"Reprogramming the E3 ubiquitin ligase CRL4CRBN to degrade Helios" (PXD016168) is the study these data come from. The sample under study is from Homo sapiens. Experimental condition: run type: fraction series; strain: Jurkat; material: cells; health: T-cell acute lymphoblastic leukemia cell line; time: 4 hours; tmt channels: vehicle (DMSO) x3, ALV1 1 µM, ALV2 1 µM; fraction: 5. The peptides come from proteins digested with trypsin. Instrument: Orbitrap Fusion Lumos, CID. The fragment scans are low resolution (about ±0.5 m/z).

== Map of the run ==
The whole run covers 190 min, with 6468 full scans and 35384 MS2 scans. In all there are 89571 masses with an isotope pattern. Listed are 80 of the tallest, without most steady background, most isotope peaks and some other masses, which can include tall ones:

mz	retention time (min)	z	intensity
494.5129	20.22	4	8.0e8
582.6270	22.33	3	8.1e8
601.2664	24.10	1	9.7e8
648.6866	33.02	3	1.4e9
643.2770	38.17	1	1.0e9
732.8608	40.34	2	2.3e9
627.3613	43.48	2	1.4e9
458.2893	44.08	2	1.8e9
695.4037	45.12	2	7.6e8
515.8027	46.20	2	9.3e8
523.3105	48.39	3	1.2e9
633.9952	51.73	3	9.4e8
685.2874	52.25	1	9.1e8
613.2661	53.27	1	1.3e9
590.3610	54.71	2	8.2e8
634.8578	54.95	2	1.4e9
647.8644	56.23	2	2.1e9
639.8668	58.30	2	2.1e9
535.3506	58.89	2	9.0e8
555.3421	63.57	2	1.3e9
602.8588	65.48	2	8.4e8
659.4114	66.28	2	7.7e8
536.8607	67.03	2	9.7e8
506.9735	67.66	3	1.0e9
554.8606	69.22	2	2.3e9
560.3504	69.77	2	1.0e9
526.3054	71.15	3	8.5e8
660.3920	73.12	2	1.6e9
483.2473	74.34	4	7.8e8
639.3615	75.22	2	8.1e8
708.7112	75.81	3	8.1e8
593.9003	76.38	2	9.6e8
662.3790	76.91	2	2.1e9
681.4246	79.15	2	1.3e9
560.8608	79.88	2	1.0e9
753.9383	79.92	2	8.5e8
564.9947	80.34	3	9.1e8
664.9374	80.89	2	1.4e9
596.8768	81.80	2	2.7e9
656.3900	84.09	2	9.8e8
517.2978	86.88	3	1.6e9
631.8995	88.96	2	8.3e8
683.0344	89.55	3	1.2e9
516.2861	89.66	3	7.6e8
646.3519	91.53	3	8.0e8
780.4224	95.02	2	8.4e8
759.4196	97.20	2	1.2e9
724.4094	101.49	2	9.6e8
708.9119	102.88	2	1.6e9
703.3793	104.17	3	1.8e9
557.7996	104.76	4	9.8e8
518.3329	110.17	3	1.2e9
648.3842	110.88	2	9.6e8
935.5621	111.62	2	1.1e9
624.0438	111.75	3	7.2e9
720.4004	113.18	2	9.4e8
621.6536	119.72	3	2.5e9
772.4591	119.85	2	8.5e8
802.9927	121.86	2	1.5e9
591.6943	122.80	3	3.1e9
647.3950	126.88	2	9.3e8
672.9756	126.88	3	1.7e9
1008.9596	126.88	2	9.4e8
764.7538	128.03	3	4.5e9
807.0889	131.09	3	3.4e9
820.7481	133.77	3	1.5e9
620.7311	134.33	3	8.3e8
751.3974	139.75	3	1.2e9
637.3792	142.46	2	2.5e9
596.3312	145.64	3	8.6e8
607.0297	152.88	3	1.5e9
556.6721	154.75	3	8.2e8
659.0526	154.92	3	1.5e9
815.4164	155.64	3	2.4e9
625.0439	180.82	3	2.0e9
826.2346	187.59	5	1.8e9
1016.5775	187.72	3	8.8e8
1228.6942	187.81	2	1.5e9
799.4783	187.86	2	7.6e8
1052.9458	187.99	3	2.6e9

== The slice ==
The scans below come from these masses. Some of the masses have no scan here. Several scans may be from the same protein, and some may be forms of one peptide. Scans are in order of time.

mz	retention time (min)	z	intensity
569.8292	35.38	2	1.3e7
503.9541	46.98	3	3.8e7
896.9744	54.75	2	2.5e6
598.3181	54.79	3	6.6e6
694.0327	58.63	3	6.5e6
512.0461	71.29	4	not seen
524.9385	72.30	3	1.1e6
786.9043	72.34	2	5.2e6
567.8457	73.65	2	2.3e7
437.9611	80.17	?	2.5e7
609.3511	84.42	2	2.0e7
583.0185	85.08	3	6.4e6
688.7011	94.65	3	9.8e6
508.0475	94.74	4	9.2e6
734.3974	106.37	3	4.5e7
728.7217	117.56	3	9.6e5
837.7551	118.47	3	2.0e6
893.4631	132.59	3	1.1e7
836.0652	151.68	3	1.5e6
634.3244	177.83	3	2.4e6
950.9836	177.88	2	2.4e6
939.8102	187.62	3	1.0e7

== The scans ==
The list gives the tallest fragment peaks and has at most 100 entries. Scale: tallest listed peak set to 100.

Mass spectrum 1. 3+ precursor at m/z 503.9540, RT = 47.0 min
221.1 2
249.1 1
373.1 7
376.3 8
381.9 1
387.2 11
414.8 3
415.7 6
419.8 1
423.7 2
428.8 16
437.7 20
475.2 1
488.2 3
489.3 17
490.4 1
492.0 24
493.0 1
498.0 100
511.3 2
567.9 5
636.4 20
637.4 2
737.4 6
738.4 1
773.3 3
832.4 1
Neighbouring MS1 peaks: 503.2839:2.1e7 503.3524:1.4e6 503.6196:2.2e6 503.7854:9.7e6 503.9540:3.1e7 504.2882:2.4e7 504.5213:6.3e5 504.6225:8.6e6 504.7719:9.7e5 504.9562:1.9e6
Proposed peptide: (+229.16)-YQDHTFLK(+229.16) (almost certain)
Peak assignments: y1 at 376.3; y2 at 489.3; y3 at 636.4; y4 at 737.4; b4 at 773.3; b4^2 at 387.2; b6^2 at 511.3; b7^2 at 567.9; b5-H2O^2 or y5-H2O^2 at 428.8; b5^2 or y5^2 at 437.7; parent-H2O^3 at 498.0; y2 iso1 at 490.4; y3 iso1 at 637.4; y4 iso1 at 738.4

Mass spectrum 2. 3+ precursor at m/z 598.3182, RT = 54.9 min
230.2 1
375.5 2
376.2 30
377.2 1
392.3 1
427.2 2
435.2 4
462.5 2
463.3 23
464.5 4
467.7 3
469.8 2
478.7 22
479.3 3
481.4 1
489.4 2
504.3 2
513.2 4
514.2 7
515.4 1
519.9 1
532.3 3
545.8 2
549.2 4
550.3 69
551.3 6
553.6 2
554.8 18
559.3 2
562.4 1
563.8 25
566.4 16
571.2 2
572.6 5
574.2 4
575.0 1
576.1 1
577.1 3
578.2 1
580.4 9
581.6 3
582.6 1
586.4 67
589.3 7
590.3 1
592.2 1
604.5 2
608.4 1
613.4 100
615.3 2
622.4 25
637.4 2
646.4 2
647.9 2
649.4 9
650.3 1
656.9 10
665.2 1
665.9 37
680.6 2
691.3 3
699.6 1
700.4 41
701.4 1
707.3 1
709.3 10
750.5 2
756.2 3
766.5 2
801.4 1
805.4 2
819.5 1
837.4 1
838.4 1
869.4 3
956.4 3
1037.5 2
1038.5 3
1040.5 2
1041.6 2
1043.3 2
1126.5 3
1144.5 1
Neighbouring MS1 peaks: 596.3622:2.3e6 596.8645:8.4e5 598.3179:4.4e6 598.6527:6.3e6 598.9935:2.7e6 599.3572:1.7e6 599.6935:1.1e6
Proposed peptide: (+229.16)-DTYM(+15.99)LSSTVSSK(+229.16) (almost certain)
Peak assignments: y1 at 376.2; y2 at 463.3; y3 at 550.3; y4 at 649.4; y5 at 750.5; y8 at 1037.5; b4 at 756.2; b5 at 869.4; b6 at 956.4; b6^2 at 478.7; b9^2 at 622.4; b10^2 at 665.9; b11^2 at 709.3; y3-H2O at 532.3; b6-H2O^2 at 469.8; b7-H2O^2 at 513.2; b8-H2O at 1126.5; b8-H2O^2 at 563.8; b9-H2O^2 at 613.4; b10-H2O^2 at 656.9; b11-H2O^2 at 700.4; y1 iso1 at 377.2; y2 iso1 at 464.5; y3 iso1 at 551.3; y4 iso1 at 650.3

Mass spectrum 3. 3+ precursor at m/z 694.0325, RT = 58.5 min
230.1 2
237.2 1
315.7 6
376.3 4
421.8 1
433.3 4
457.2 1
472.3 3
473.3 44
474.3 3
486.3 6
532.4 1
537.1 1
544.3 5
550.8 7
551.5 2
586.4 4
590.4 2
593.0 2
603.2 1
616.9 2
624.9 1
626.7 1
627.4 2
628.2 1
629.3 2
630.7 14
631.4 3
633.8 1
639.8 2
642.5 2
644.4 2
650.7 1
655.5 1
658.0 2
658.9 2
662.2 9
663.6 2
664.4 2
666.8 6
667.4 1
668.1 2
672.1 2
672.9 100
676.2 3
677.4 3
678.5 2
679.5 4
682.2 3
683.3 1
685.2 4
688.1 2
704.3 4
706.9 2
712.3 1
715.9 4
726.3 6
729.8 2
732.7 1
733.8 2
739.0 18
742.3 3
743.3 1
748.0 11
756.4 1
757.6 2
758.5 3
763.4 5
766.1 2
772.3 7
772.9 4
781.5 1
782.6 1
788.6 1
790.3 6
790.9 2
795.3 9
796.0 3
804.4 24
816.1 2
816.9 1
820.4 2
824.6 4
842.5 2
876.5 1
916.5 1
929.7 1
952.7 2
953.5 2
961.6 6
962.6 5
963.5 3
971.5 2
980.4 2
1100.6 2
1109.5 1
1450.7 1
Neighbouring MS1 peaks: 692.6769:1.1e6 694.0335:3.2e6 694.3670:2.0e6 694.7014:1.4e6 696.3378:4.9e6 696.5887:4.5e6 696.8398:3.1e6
Proposed peptide: (+229.16)-REDVLEEC(+57.02)M(+15.99)SLPK(+229.16) (almost certain)
Peak assignments: y1 at 376.3; y2 at 473.3; y3 at 586.4; b3^2 at 315.7; b6 at 971.5; b6^2 at 486.3; b7 at 1100.6; b7^2 at 550.8; b8^2 at 630.7; b9^2 at 704.3; b10^2 at 748.0; b11^2 at 804.4; b10-H2O^2 at 739.0; b11-H2O^2 at 795.3; y2 iso1 at 474.3

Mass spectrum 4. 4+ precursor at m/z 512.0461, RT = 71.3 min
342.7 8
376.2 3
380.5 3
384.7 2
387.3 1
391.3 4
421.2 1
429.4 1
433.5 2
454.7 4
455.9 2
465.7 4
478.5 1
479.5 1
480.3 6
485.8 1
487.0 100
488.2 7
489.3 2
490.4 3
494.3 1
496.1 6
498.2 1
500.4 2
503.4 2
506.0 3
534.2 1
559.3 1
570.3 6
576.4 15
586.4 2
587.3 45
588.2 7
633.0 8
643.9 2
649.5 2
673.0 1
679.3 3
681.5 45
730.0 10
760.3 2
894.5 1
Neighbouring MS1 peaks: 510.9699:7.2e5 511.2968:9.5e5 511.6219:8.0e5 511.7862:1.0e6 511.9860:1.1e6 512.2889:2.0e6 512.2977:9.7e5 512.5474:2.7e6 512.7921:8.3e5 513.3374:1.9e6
Proposed peptide: (+229.16)-EEVPPILQHHM(+15.99)LK(+229.16) (almost certain)
Peak assignments: y1 at 376.2; y7^2 at 576.4; y8^2 at 633.0; y9^2 at 681.5; y10^2 at 730.0; y10^3 at 487.0; b3 at 587.3; b3 iso1 at 588.2

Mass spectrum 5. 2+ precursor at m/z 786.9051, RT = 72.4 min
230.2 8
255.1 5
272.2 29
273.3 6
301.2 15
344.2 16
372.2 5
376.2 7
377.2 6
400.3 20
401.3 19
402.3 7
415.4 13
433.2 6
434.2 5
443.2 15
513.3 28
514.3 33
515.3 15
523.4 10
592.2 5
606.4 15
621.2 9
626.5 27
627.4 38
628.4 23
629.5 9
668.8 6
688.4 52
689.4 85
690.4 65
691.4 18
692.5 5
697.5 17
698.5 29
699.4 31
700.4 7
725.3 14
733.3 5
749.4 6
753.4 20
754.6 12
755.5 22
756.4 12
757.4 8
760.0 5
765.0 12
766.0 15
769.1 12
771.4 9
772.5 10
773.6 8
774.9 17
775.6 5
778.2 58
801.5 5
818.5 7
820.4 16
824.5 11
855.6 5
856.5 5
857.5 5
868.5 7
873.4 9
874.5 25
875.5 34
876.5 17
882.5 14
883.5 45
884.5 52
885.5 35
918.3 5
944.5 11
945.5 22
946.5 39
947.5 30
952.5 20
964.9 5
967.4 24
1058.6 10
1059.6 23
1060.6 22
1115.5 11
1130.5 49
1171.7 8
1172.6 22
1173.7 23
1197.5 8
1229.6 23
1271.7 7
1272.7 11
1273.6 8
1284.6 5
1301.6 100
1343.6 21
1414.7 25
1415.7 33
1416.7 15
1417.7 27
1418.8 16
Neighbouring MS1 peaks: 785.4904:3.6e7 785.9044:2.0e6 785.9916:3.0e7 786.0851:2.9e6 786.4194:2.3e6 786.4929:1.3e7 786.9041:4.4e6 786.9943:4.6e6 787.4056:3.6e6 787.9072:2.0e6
Proposed peptide: (+229.16)-NVYFAQYGEPR (almost certain)
Peak assignments: y2 at 272.2; y5 at 621.2; y6 at 749.4; y7 at 820.4; y8 at 967.4; y9 at 1130.5; y10 at 1229.6; b1 at 344.2; b2 at 443.2; b3 at 606.4; b4 at 753.4; b5 at 824.5; b6 at 952.5; b7 at 1115.5; b8 at 1172.6; b9 at 1301.6; y2-NH3 at 255.1; b9-NH3 at 1284.6; a2 at 415.4; a4 at 725.3; parent-H2O^2 at 778.2

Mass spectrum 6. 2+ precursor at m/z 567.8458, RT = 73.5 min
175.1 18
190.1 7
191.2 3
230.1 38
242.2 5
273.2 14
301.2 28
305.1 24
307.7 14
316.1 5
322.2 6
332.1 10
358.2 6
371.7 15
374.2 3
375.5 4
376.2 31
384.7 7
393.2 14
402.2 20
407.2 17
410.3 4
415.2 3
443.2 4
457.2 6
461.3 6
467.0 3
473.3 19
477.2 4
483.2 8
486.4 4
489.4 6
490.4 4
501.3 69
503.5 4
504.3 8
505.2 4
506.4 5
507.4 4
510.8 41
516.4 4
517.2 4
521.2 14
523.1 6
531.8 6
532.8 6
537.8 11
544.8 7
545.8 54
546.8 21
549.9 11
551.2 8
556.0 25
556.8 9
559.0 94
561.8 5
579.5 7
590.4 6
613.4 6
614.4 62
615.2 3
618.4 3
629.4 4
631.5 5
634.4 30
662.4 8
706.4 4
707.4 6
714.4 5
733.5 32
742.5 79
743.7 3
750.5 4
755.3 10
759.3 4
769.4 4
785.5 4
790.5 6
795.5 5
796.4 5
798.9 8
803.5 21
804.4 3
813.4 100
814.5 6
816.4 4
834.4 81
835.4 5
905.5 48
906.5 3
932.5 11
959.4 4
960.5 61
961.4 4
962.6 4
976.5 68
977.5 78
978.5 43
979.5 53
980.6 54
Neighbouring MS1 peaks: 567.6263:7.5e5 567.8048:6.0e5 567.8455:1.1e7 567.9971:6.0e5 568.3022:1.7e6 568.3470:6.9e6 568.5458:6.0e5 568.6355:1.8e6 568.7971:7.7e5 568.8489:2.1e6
Proposed peptide: (+229.16)-ATVIQAFR (almost certain)
Peak assignments: y1 at 175.1; y2 at 322.2; y3 at 393.2; y4 at 521.2; y5 at 634.4; y6 at 733.5; y7 at 834.4; b1 at 301.2; b2 at 402.2; b3 at 501.3; b4 at 614.4; b5 at 742.5; b6 at 813.4; b7 at 960.5; y2-NH3 at 305.1; y7-H2O at 816.4; b3-H2O at 483.2; b6-H2O at 795.5; b6-NH3 at 796.4; a1 at 273.2; a2 at 374.2; a3 at 473.3; a6 at 785.5; a7 at 932.5; parent-H2O^2 at 559.0; b5 iso1 at 743.7; b6 iso1 at 814.5; y7 iso1 at 835.4; b7 iso1 at 961.4

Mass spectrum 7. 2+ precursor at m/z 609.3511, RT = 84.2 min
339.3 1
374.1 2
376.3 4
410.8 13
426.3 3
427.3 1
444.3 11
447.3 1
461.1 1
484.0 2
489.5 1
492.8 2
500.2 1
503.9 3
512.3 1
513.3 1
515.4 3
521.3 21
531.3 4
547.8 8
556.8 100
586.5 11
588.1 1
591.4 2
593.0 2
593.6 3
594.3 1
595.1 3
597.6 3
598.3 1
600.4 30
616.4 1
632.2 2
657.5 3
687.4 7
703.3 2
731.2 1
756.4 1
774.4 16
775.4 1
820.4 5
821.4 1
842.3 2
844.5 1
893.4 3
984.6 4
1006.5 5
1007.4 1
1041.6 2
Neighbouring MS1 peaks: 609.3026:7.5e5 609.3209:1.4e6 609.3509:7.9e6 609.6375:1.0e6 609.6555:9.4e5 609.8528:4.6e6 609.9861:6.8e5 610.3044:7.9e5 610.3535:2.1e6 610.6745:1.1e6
Proposed peptide: (+229.16)-ATLTASPLGAS (almost certain)
Peak assignments: y5 at 444.3; y6 at 531.3; b3 at 515.4; b5 at 687.4; b6 at 774.4; b8 at 984.6; b9 at 1041.6; y5-H2O at 426.3; parent-H2O^2 at 600.4; y5-H2O iso1 at 427.3; b6 iso1 at 775.4

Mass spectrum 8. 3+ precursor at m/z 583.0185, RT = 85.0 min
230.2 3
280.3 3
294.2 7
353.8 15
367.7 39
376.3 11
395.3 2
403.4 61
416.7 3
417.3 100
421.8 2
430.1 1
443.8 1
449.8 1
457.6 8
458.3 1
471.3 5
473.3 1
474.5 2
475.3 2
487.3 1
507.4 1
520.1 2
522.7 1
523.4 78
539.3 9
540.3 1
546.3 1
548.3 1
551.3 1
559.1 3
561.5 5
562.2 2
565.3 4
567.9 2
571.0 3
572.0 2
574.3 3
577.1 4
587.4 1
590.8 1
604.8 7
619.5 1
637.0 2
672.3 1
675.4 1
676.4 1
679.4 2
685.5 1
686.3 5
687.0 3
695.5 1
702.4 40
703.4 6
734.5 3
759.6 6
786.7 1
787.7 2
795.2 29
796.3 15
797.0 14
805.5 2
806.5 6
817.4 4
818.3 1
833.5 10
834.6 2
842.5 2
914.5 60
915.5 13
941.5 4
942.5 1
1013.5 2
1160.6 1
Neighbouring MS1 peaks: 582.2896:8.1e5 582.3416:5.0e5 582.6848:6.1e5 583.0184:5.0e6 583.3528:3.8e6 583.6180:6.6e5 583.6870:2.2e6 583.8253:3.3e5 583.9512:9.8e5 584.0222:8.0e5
Proposed peptide: (+229.16)-K(+229.16)FVPDYYK(+229.16) (almost certain)
Peak assignments: y1 at 376.3; y2 at 539.3; y3 at 702.4; y4 at 817.4; y5 at 914.5; y5^2 at 457.6; b1^2 at 294.2; b2 at 734.5; b2^2 at 367.7; b3 at 833.5; b3^2 at 417.3; b5^2 at 523.4; b6^2 at 604.8; b7^2 at 686.3; parent-H2O^3 at 577.1; y2 iso1 at 540.3; y3 iso1 at 703.4; y4 iso1 at 818.3; b3 iso1 at 834.6; y5 iso1 at 915.5

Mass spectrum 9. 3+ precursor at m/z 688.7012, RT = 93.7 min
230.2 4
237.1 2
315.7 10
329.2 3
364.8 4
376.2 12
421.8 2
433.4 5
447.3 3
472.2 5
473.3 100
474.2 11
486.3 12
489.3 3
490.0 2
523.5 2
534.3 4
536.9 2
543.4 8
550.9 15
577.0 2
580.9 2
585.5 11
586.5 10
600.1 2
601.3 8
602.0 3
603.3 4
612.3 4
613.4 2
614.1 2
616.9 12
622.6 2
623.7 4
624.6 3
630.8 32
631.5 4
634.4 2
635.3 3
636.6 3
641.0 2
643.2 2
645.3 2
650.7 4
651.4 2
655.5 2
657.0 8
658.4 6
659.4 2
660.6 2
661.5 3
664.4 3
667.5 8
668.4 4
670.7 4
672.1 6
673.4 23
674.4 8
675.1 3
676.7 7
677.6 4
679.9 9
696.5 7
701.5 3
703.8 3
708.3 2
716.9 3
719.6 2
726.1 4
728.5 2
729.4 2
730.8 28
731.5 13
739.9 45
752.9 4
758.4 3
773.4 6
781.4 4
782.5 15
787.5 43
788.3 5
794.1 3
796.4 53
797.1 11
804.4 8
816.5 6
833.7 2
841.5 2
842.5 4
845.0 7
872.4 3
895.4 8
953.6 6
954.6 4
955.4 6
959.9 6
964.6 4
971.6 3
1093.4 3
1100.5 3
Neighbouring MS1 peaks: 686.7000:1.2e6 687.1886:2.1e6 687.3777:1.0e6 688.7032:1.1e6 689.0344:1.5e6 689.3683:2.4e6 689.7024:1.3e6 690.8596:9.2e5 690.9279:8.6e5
Against scan 3, the neutral mass is about 15.99 Da lighter. The peaks in common include scan 3's b3^2, b6, b6^2, b7, b7^2, b8^2, y1 and y2. Shifted by that mass, divided by the ion's charge: scan 3's b10^2 to 739.9, b11^2 to 796.4.
Proposed peptide: (+229.16)-REDVLEEC(+57.02)MSLPK(+229.16) (almost certain)
Peak assignments: y1 at 376.2; y2 at 473.3; y4 at 673.4; y5 at 804.4; y6 at 964.6; y7 at 1093.4; b3^2 at 315.7; b5 at 842.5; b6 at 971.6; b6^2 at 486.3; b7 at 1100.5; b7^2 at 550.9; b8^2 at 630.8; b10^2 at 739.9; b11^2 at 796.4; b10-H2O^2 at 730.8; b11-H2O^2 or y5-NH3 at 787.5; y2 iso1 at 474.2; y4 iso1 at 674.4

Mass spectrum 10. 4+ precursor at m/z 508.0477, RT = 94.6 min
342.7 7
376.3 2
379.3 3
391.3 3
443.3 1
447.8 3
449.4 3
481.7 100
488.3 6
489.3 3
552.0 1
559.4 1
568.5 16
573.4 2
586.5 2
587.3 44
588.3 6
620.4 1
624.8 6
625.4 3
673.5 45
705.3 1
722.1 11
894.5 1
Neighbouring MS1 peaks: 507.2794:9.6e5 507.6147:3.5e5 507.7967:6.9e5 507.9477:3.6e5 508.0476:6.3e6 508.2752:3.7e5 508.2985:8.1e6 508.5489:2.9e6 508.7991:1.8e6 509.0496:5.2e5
Relative to scan 4, this peptide measures about 15.99 Da lighter. Shared peaks include that scan's b3 and y1. Moved by the same mass, divided by the ion's charge: scan 4's y8^2 to 624.8, y9^2 to 673.5, y10^2 to 722.1, y10^3 to 481.7.
Proposed peptide: (+229.16)-EEVPPILQHHMLK(+229.16) (almost certain)
Peak assignments: y1 at 376.3; y3 at 620.4; y8^2 at 624.8; y9^2 at 673.5; y9^3 at 449.4; y10^2 at 722.1; y10^3 at 481.7; b2 at 488.3; b3 at 587.3; b4^2 at 342.7; b5^2 at 391.3; y7^2 or b8^2 at 568.5; b3 iso1 at 588.3

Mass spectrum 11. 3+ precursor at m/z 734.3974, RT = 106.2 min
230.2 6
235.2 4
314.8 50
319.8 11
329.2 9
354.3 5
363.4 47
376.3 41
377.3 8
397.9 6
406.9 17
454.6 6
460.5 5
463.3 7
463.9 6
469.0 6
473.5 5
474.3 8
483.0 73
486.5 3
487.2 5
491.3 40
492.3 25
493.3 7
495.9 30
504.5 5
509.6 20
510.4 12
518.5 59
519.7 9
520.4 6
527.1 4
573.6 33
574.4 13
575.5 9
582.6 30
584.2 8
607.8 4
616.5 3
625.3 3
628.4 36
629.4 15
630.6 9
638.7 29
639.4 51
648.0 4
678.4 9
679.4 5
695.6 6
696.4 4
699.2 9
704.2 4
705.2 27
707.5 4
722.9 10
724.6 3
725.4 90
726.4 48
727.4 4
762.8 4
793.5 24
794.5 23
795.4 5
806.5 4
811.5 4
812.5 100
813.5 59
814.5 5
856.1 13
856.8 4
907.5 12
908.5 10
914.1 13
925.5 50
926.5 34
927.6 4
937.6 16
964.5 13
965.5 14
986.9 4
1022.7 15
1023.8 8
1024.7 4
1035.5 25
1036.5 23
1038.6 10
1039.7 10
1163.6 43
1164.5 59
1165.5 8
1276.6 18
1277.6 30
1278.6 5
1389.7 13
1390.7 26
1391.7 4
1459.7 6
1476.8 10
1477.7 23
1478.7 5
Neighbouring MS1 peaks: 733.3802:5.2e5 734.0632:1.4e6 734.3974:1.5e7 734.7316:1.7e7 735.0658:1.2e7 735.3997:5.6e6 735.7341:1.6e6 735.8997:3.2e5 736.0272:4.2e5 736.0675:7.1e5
Proposed peptide: (+229.16)-VYWDNGAQIISPHDK(+229.16) (almost certain)
Peak assignments: y1 at 376.3; y2 at 491.3; y3 at 628.4; y3^2 at 314.8; y4 at 725.4; y4^2 at 363.4; y5 at 812.5; y5^2 at 406.9; y6 at 925.5; y6^2 at 463.3; y7 at 1038.6; y10^2 at 648.0; y11^2 at 705.2; b1 at 329.2; b3 at 678.4; b4 at 793.5; b5 at 907.5; b6 at 964.5; b7 at 1035.5; b7^2 at 518.5; b8 at 1163.6; b8^2 at 582.6; b9 at 1276.6; b10 at 1389.7; b11 at 1476.8; b13^2 at 856.1; y4-H2O at 707.5; b11-NH3 at 1459.7; y1 iso1 at 377.3; y3 iso1 at 629.4; y4 iso1 at 726.4; y5 iso1 at 813.5; y6 iso1 at 926.5

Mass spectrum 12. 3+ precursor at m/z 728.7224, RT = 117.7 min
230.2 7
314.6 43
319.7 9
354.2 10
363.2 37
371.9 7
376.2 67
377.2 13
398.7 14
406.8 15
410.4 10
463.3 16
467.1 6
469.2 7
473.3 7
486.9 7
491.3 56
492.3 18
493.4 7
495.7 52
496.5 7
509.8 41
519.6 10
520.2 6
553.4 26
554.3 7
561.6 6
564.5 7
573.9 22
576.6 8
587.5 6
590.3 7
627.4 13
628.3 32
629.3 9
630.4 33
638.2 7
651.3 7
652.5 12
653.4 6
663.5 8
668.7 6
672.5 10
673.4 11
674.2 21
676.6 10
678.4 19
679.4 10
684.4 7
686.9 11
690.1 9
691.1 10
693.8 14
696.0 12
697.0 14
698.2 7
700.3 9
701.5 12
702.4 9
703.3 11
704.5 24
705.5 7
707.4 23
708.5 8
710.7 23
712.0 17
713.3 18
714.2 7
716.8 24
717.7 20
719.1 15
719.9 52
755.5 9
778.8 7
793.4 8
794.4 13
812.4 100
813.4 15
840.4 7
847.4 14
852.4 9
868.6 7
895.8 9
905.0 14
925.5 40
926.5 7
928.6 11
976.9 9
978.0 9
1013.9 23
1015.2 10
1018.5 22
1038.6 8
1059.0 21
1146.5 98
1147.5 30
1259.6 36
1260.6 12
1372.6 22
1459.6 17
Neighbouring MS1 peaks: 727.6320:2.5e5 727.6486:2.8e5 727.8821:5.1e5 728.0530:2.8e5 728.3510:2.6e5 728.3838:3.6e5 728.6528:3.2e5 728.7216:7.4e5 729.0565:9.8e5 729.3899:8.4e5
Compared with scan 11, the neutral mass is about 17.03 Da lighter. The peaks in common include scan 11's y3, y3^2, y4^2, y5, y5^2, y6, y6^2 and y7. Shifted by that mass, divided by the ion's charge: scan 11's b7 to 1018.5, b7^2 to 509.8, b8 to 1146.5, b8^2 to 573.9, b9 to 1259.6.
Proposed peptide: (+229.16)-VYWDN(-17.03)GAQIISPHDK(+229.16) (more likely than not)
Peak assignments: y1 at 376.2; y2 at 491.3; y3 at 628.3; y3^2 at 314.6; y4^2 at 363.2; y5 at 812.4; y5^2 at 406.8; y6 at 925.5; y6^2 at 463.3; y7 at 1038.6; y7^2 at 520.2; y14^2 at 928.6; b3 at 678.4; b4 at 793.4; b7 at 1018.5; b7^2 at 509.8; b8 at 1146.5; b8^2 at 573.9; b9 at 1259.6; b9^2 at 630.4; b10 at 1372.6; b10^2 at 686.9; b11 at 1459.6; b14^2 at 905.0; y2-H2O at 473.3; y4-H2O at 707.4; b13^2 or y13^2 at 847.4; y1 iso1 at 377.2; y3 iso1 at 629.3; b3 iso1 at 679.4; y4-H2O iso1 at 708.5; y5 iso1 at 813.4; y6 iso1 at 926.5; b8 iso1 at 1147.5; b9 iso1 at 1260.6

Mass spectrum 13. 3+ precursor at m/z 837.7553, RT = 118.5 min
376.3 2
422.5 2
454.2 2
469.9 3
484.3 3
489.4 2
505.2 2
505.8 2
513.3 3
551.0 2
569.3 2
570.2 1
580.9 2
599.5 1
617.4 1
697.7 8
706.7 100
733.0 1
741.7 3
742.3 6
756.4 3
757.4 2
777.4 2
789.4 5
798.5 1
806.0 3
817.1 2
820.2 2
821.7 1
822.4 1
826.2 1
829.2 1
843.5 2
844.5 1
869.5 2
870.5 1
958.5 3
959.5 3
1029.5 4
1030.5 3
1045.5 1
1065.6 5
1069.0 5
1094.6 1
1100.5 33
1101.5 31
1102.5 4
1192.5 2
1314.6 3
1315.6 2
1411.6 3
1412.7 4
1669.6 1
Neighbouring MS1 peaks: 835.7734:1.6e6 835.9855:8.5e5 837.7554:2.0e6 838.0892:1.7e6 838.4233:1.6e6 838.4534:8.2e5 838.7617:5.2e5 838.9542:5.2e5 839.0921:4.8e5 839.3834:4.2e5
Proposed peptide: (+229.16)-YYAELC(+57.02)APPGN(+0.98)SDPEQLK(+229.16) (highly likely)
Peak assignments: y1 at 376.3; y5 at 843.5; y5^2 at 422.5; y6 at 958.5; y7 at 1045.5; y10 at 1314.6; y11 at 1411.6; y11^2 at 706.7; y12^2 at 742.3; b4 at 756.4; b5 at 869.5; b6 at 1029.5; b7 at 1100.5; b12^2 at 777.4; y11-NH3^2 or y11-H2O^2 at 697.7; b4 iso1 at 757.4; y5 iso1 at 844.5; b5 iso1 at 870.5; y10 iso1 at 1315.6

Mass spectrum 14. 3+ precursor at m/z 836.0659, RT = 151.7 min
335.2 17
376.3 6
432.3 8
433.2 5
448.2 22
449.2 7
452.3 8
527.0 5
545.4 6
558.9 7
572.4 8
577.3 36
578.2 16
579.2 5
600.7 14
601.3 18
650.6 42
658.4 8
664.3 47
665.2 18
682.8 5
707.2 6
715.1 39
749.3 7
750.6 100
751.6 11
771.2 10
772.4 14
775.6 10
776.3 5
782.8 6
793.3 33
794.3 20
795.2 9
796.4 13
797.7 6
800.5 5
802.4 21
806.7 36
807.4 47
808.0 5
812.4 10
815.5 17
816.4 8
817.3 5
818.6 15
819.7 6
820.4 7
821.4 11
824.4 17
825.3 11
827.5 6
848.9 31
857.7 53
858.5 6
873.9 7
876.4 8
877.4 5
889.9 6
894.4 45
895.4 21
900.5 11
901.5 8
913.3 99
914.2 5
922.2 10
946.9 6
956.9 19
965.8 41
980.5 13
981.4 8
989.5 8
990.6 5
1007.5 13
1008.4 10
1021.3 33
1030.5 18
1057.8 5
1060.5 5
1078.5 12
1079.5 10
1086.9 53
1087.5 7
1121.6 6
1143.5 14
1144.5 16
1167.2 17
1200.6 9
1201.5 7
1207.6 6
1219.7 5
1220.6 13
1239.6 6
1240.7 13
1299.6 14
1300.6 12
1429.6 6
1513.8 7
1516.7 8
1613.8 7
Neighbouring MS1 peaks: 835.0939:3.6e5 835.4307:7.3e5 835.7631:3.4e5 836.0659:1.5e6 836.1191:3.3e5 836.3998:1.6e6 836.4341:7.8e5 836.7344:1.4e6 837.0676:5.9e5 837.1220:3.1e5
Proposed peptide: (+229.16)-VEYQAC(+57.02)YGVEALTESELC(+57.02)R (almost certain)
Peak assignments: y2 at 335.2; y3 at 448.2; y4 at 577.3; y5 at 664.3; y6 at 793.3; y7 at 894.4; y8 at 1007.5; y9 at 1078.5; y10 at 1207.6; y12^2 at 682.8; b4 at 749.3; b5 at 820.4; b6 at 980.5; b7 at 1143.5; b8 at 1200.6; b9 at 1299.6; b9^2 at 650.6; b10^2 at 715.1; b11^2 at 750.6; b12^2 at 807.4; b13^2 at 857.7; b14^2 at 922.2; b15^2 at 965.8; b16^2 at 1030.5; b17^2 at 1086.9; y6-NH3 at 776.3; y7-H2O at 876.4; y8-H2O at 989.5; y9-H2O at 1060.5; b5-H2O at 802.4; y3 iso1 at 449.2; y4 iso1 at 578.2; y5 iso1 at 665.2; y6 iso1 at 794.3; y7 iso1 at 895.4; b6 iso1 at 981.4; y8-H2O iso1 at 990.6; y8 iso1 at 1008.4; y9 iso1 at 1079.5; b8 iso1 at 1201.5; b9 iso1 at 1300.6

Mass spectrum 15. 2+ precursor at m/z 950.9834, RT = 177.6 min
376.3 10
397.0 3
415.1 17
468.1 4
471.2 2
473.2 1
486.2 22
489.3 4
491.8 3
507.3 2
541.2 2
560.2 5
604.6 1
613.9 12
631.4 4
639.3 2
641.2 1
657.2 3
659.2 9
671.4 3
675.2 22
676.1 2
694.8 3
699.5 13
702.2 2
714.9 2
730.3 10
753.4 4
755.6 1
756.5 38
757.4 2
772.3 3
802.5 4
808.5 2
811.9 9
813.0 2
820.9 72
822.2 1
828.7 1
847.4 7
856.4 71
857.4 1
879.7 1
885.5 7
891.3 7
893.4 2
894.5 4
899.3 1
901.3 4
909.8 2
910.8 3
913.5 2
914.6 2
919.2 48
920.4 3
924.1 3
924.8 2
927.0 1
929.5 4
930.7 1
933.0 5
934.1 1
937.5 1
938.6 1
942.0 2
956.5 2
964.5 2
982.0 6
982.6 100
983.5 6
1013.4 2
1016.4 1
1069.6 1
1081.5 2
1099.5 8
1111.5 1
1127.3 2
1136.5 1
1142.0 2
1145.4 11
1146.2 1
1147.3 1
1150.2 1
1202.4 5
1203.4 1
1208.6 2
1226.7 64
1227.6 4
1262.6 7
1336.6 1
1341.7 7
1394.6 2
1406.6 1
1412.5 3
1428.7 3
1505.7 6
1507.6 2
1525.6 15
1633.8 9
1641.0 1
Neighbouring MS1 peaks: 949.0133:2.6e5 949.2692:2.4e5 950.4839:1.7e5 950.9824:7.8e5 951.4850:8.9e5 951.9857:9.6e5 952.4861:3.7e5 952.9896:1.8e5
Proposed peptide: (+42.01)-M(+15.99)APDSDPFPEGPLLK(+229.16) (almost certain)
Peak assignments: y1 at 376.3; y2 at 489.3; y4 at 699.5; y5 at 756.5; y6 at 885.5; y7 at 982.6; y7^2 at 491.8; y9 at 1226.7; y9^2 at 613.9; y10 at 1341.7; y10^2 at 671.4; y11 at 1428.7; y13^2 at 820.9; y14^2 at 856.4; b5 at 560.2; b6 at 675.2; b7 at 772.3; b8 at 919.2; b10 at 1145.4; b11 at 1202.4; b13 at 1412.5; b14 at 1525.6; y7-H2O at 964.5; y9-H2O at 1208.6; y13-H2O^2 at 811.9; y14-H2O^2 at 847.4; b6-H2O at 657.2; b8-H2O at 901.3; b10-H2O at 1127.3; a8 at 891.3; b6 iso1 at 676.1; y5 iso1 at 757.4; b8 iso1 at 920.4; y7 iso1 at 983.5; b11 iso1 at 1203.4; y9 iso1 at 1227.6

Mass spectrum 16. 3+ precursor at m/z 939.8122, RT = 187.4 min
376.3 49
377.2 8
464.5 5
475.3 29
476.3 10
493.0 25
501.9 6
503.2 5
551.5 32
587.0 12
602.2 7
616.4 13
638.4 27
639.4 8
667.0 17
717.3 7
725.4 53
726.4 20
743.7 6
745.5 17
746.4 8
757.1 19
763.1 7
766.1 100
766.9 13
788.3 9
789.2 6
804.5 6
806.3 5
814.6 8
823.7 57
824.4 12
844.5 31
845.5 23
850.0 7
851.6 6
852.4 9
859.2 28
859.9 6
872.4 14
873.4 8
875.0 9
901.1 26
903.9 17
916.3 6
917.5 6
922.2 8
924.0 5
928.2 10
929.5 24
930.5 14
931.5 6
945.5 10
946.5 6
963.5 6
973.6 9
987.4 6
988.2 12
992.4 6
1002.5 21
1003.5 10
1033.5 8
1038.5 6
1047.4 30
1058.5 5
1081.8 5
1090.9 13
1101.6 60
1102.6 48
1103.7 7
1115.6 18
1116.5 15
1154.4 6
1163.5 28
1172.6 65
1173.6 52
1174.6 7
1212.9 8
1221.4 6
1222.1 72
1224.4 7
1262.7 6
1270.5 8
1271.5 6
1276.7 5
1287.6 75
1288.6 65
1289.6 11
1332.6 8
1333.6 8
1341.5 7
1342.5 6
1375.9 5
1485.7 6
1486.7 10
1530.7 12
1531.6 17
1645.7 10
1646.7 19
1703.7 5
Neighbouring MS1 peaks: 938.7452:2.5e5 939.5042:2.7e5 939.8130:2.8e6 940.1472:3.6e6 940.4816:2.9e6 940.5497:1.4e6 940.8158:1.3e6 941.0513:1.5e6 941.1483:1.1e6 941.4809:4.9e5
Proposed peptide: (+229.16)-C(+57.02)LLEVTGVADPTGC(+57.02)GEGFSYVK(+229.16) (almost certain)
Peak assignments: y1 at 376.3; y2 at 475.3; y3 at 638.4; y4 at 725.4; y5 at 872.4; y6 at 929.5; y7 at 1058.5; y8 at 1115.6; y10 at 1332.6; y10^2 at 667.0; y12 at 1530.7; y12^2 at 766.1; y13 at 1645.7; y13^2 at 823.7; y14^2 at 859.2; y17^2 at 987.4; b2 at 503.2; b3 at 616.4; b4 at 745.5; b5 at 844.5; b6 at 945.5; b7 at 1002.5; b8^2 at 551.5; b9^2 at 587.0; b10 at 1287.6; b12 at 1485.7; b14^2 at 852.4; b17^2 at 973.6; b18^2 at 1047.4; b19^2 at 1090.9; y12-H2O^2 at 757.1; y13-H2O^2 at 814.6; y14-H2O^2 at 850.0; y16-H2O^2 at 928.2; b8 or y19^2 at 1101.6; y1 iso1 at 377.2; y2 iso1 at 476.3; y3 iso1 at 639.4; y4 iso1 at 726.4; b4 iso1 at 746.4; y5 iso1 at 873.4; y6 iso1 at 930.5; b6 iso1 at 946.5; b7 iso1 at 1003.5; y8 iso1 at 1116.5; b10 iso1 at 1288.6

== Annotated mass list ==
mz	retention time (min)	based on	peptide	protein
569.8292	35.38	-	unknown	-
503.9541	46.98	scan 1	(+229.16)-YQDHTFLK(+229.16)	URB1
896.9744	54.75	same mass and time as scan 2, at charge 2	(+229.16)-DTYM(+15.99)LSSTVSSK(+229.16)	PGM2
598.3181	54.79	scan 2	(+229.16)-DTYM(+15.99)LSSTVSSK(+229.16)	PGM2
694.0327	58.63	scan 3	(+229.16)-REDVLEEC(+57.02)M(+15.99)SLPK(+229.16)	GLE1
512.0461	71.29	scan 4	(+229.16)-EEVPPILQHHM(+15.99)LK(+229.16)	URB1
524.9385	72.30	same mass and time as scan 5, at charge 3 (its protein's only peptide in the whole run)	(+229.16)-NVYFAQYGEPR	DIPK2A (rests on one peptide)
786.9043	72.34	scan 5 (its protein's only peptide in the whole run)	(+229.16)-NVYFAQYGEPR	DIPK2A (rests on one peptide)
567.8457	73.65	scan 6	(+229.16)-ATVIQAFR	URB1
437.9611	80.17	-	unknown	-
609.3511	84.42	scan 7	(+229.16)-ATLTASPLGAS	CHAF1A
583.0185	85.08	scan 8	(+229.16)-K(+229.16)FVPDYYK(+229.16)	TAF1 (or a close relative)
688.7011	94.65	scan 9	(+229.16)-REDVLEEC(+57.02)MSLPK(+229.16)	GLE1
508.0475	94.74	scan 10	(+229.16)-EEVPPILQHHMLK(+229.16)	URB1
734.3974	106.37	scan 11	(+229.16)-VYWDNGAQIISPHDK(+229.16)	PGM2
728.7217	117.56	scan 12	(+229.16)-VYWDN(-17.03)GAQIISPHDK(+229.16) (uncertain)	PGM2, if the peptide is right
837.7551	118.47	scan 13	(+229.16)-YYAELC(+57.02)APPGN(+0.98)SDPEQLK(+229.16)	PGM2
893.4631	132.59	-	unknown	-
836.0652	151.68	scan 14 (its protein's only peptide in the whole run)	(+229.16)-VEYQAC(+57.02)YGVEALTESELC(+57.02)R	ICE2 (rests on one peptide)
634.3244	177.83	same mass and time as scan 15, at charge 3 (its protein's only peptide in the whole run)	(+42.01)-M(+15.99)APDSDPFPEGPLLK(+229.16)	AFG2B (rests on one peptide)
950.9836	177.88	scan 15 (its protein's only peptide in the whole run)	(+42.01)-M(+15.99)APDSDPFPEGPLLK(+229.16)	AFG2B (rests on one peptide)
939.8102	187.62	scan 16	(+229.16)-C(+57.02)LLEVTGVADPTGC(+57.02)GEGFSYVK(+229.16)	TAF1 (or a close relative)

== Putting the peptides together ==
- Scans 1, 4, 6 and 10: 3 peptides of Nucleolar pre-ribosomal-associated protein 1 (URB1, O60287). These scans cover residues 595-607, 1442-1449 and 1954-1961 of its 2271 residues.
- Scans 2, 11 and 13: 3 peptides of Phosphopentomutase (PGM2, Q96G03). These scans cover residues 176-190, 371-382 and 568-585 of its 612 residues. Scan 12 may belong here too.
- Scans 8 and 16: 2 peptides of Transcription initiation factor TFIID subunit 1 (TAF1, P21675). These scans cover residues 967-988 and 1556-1563 of its 1893 residues. Each could also come from a close relative.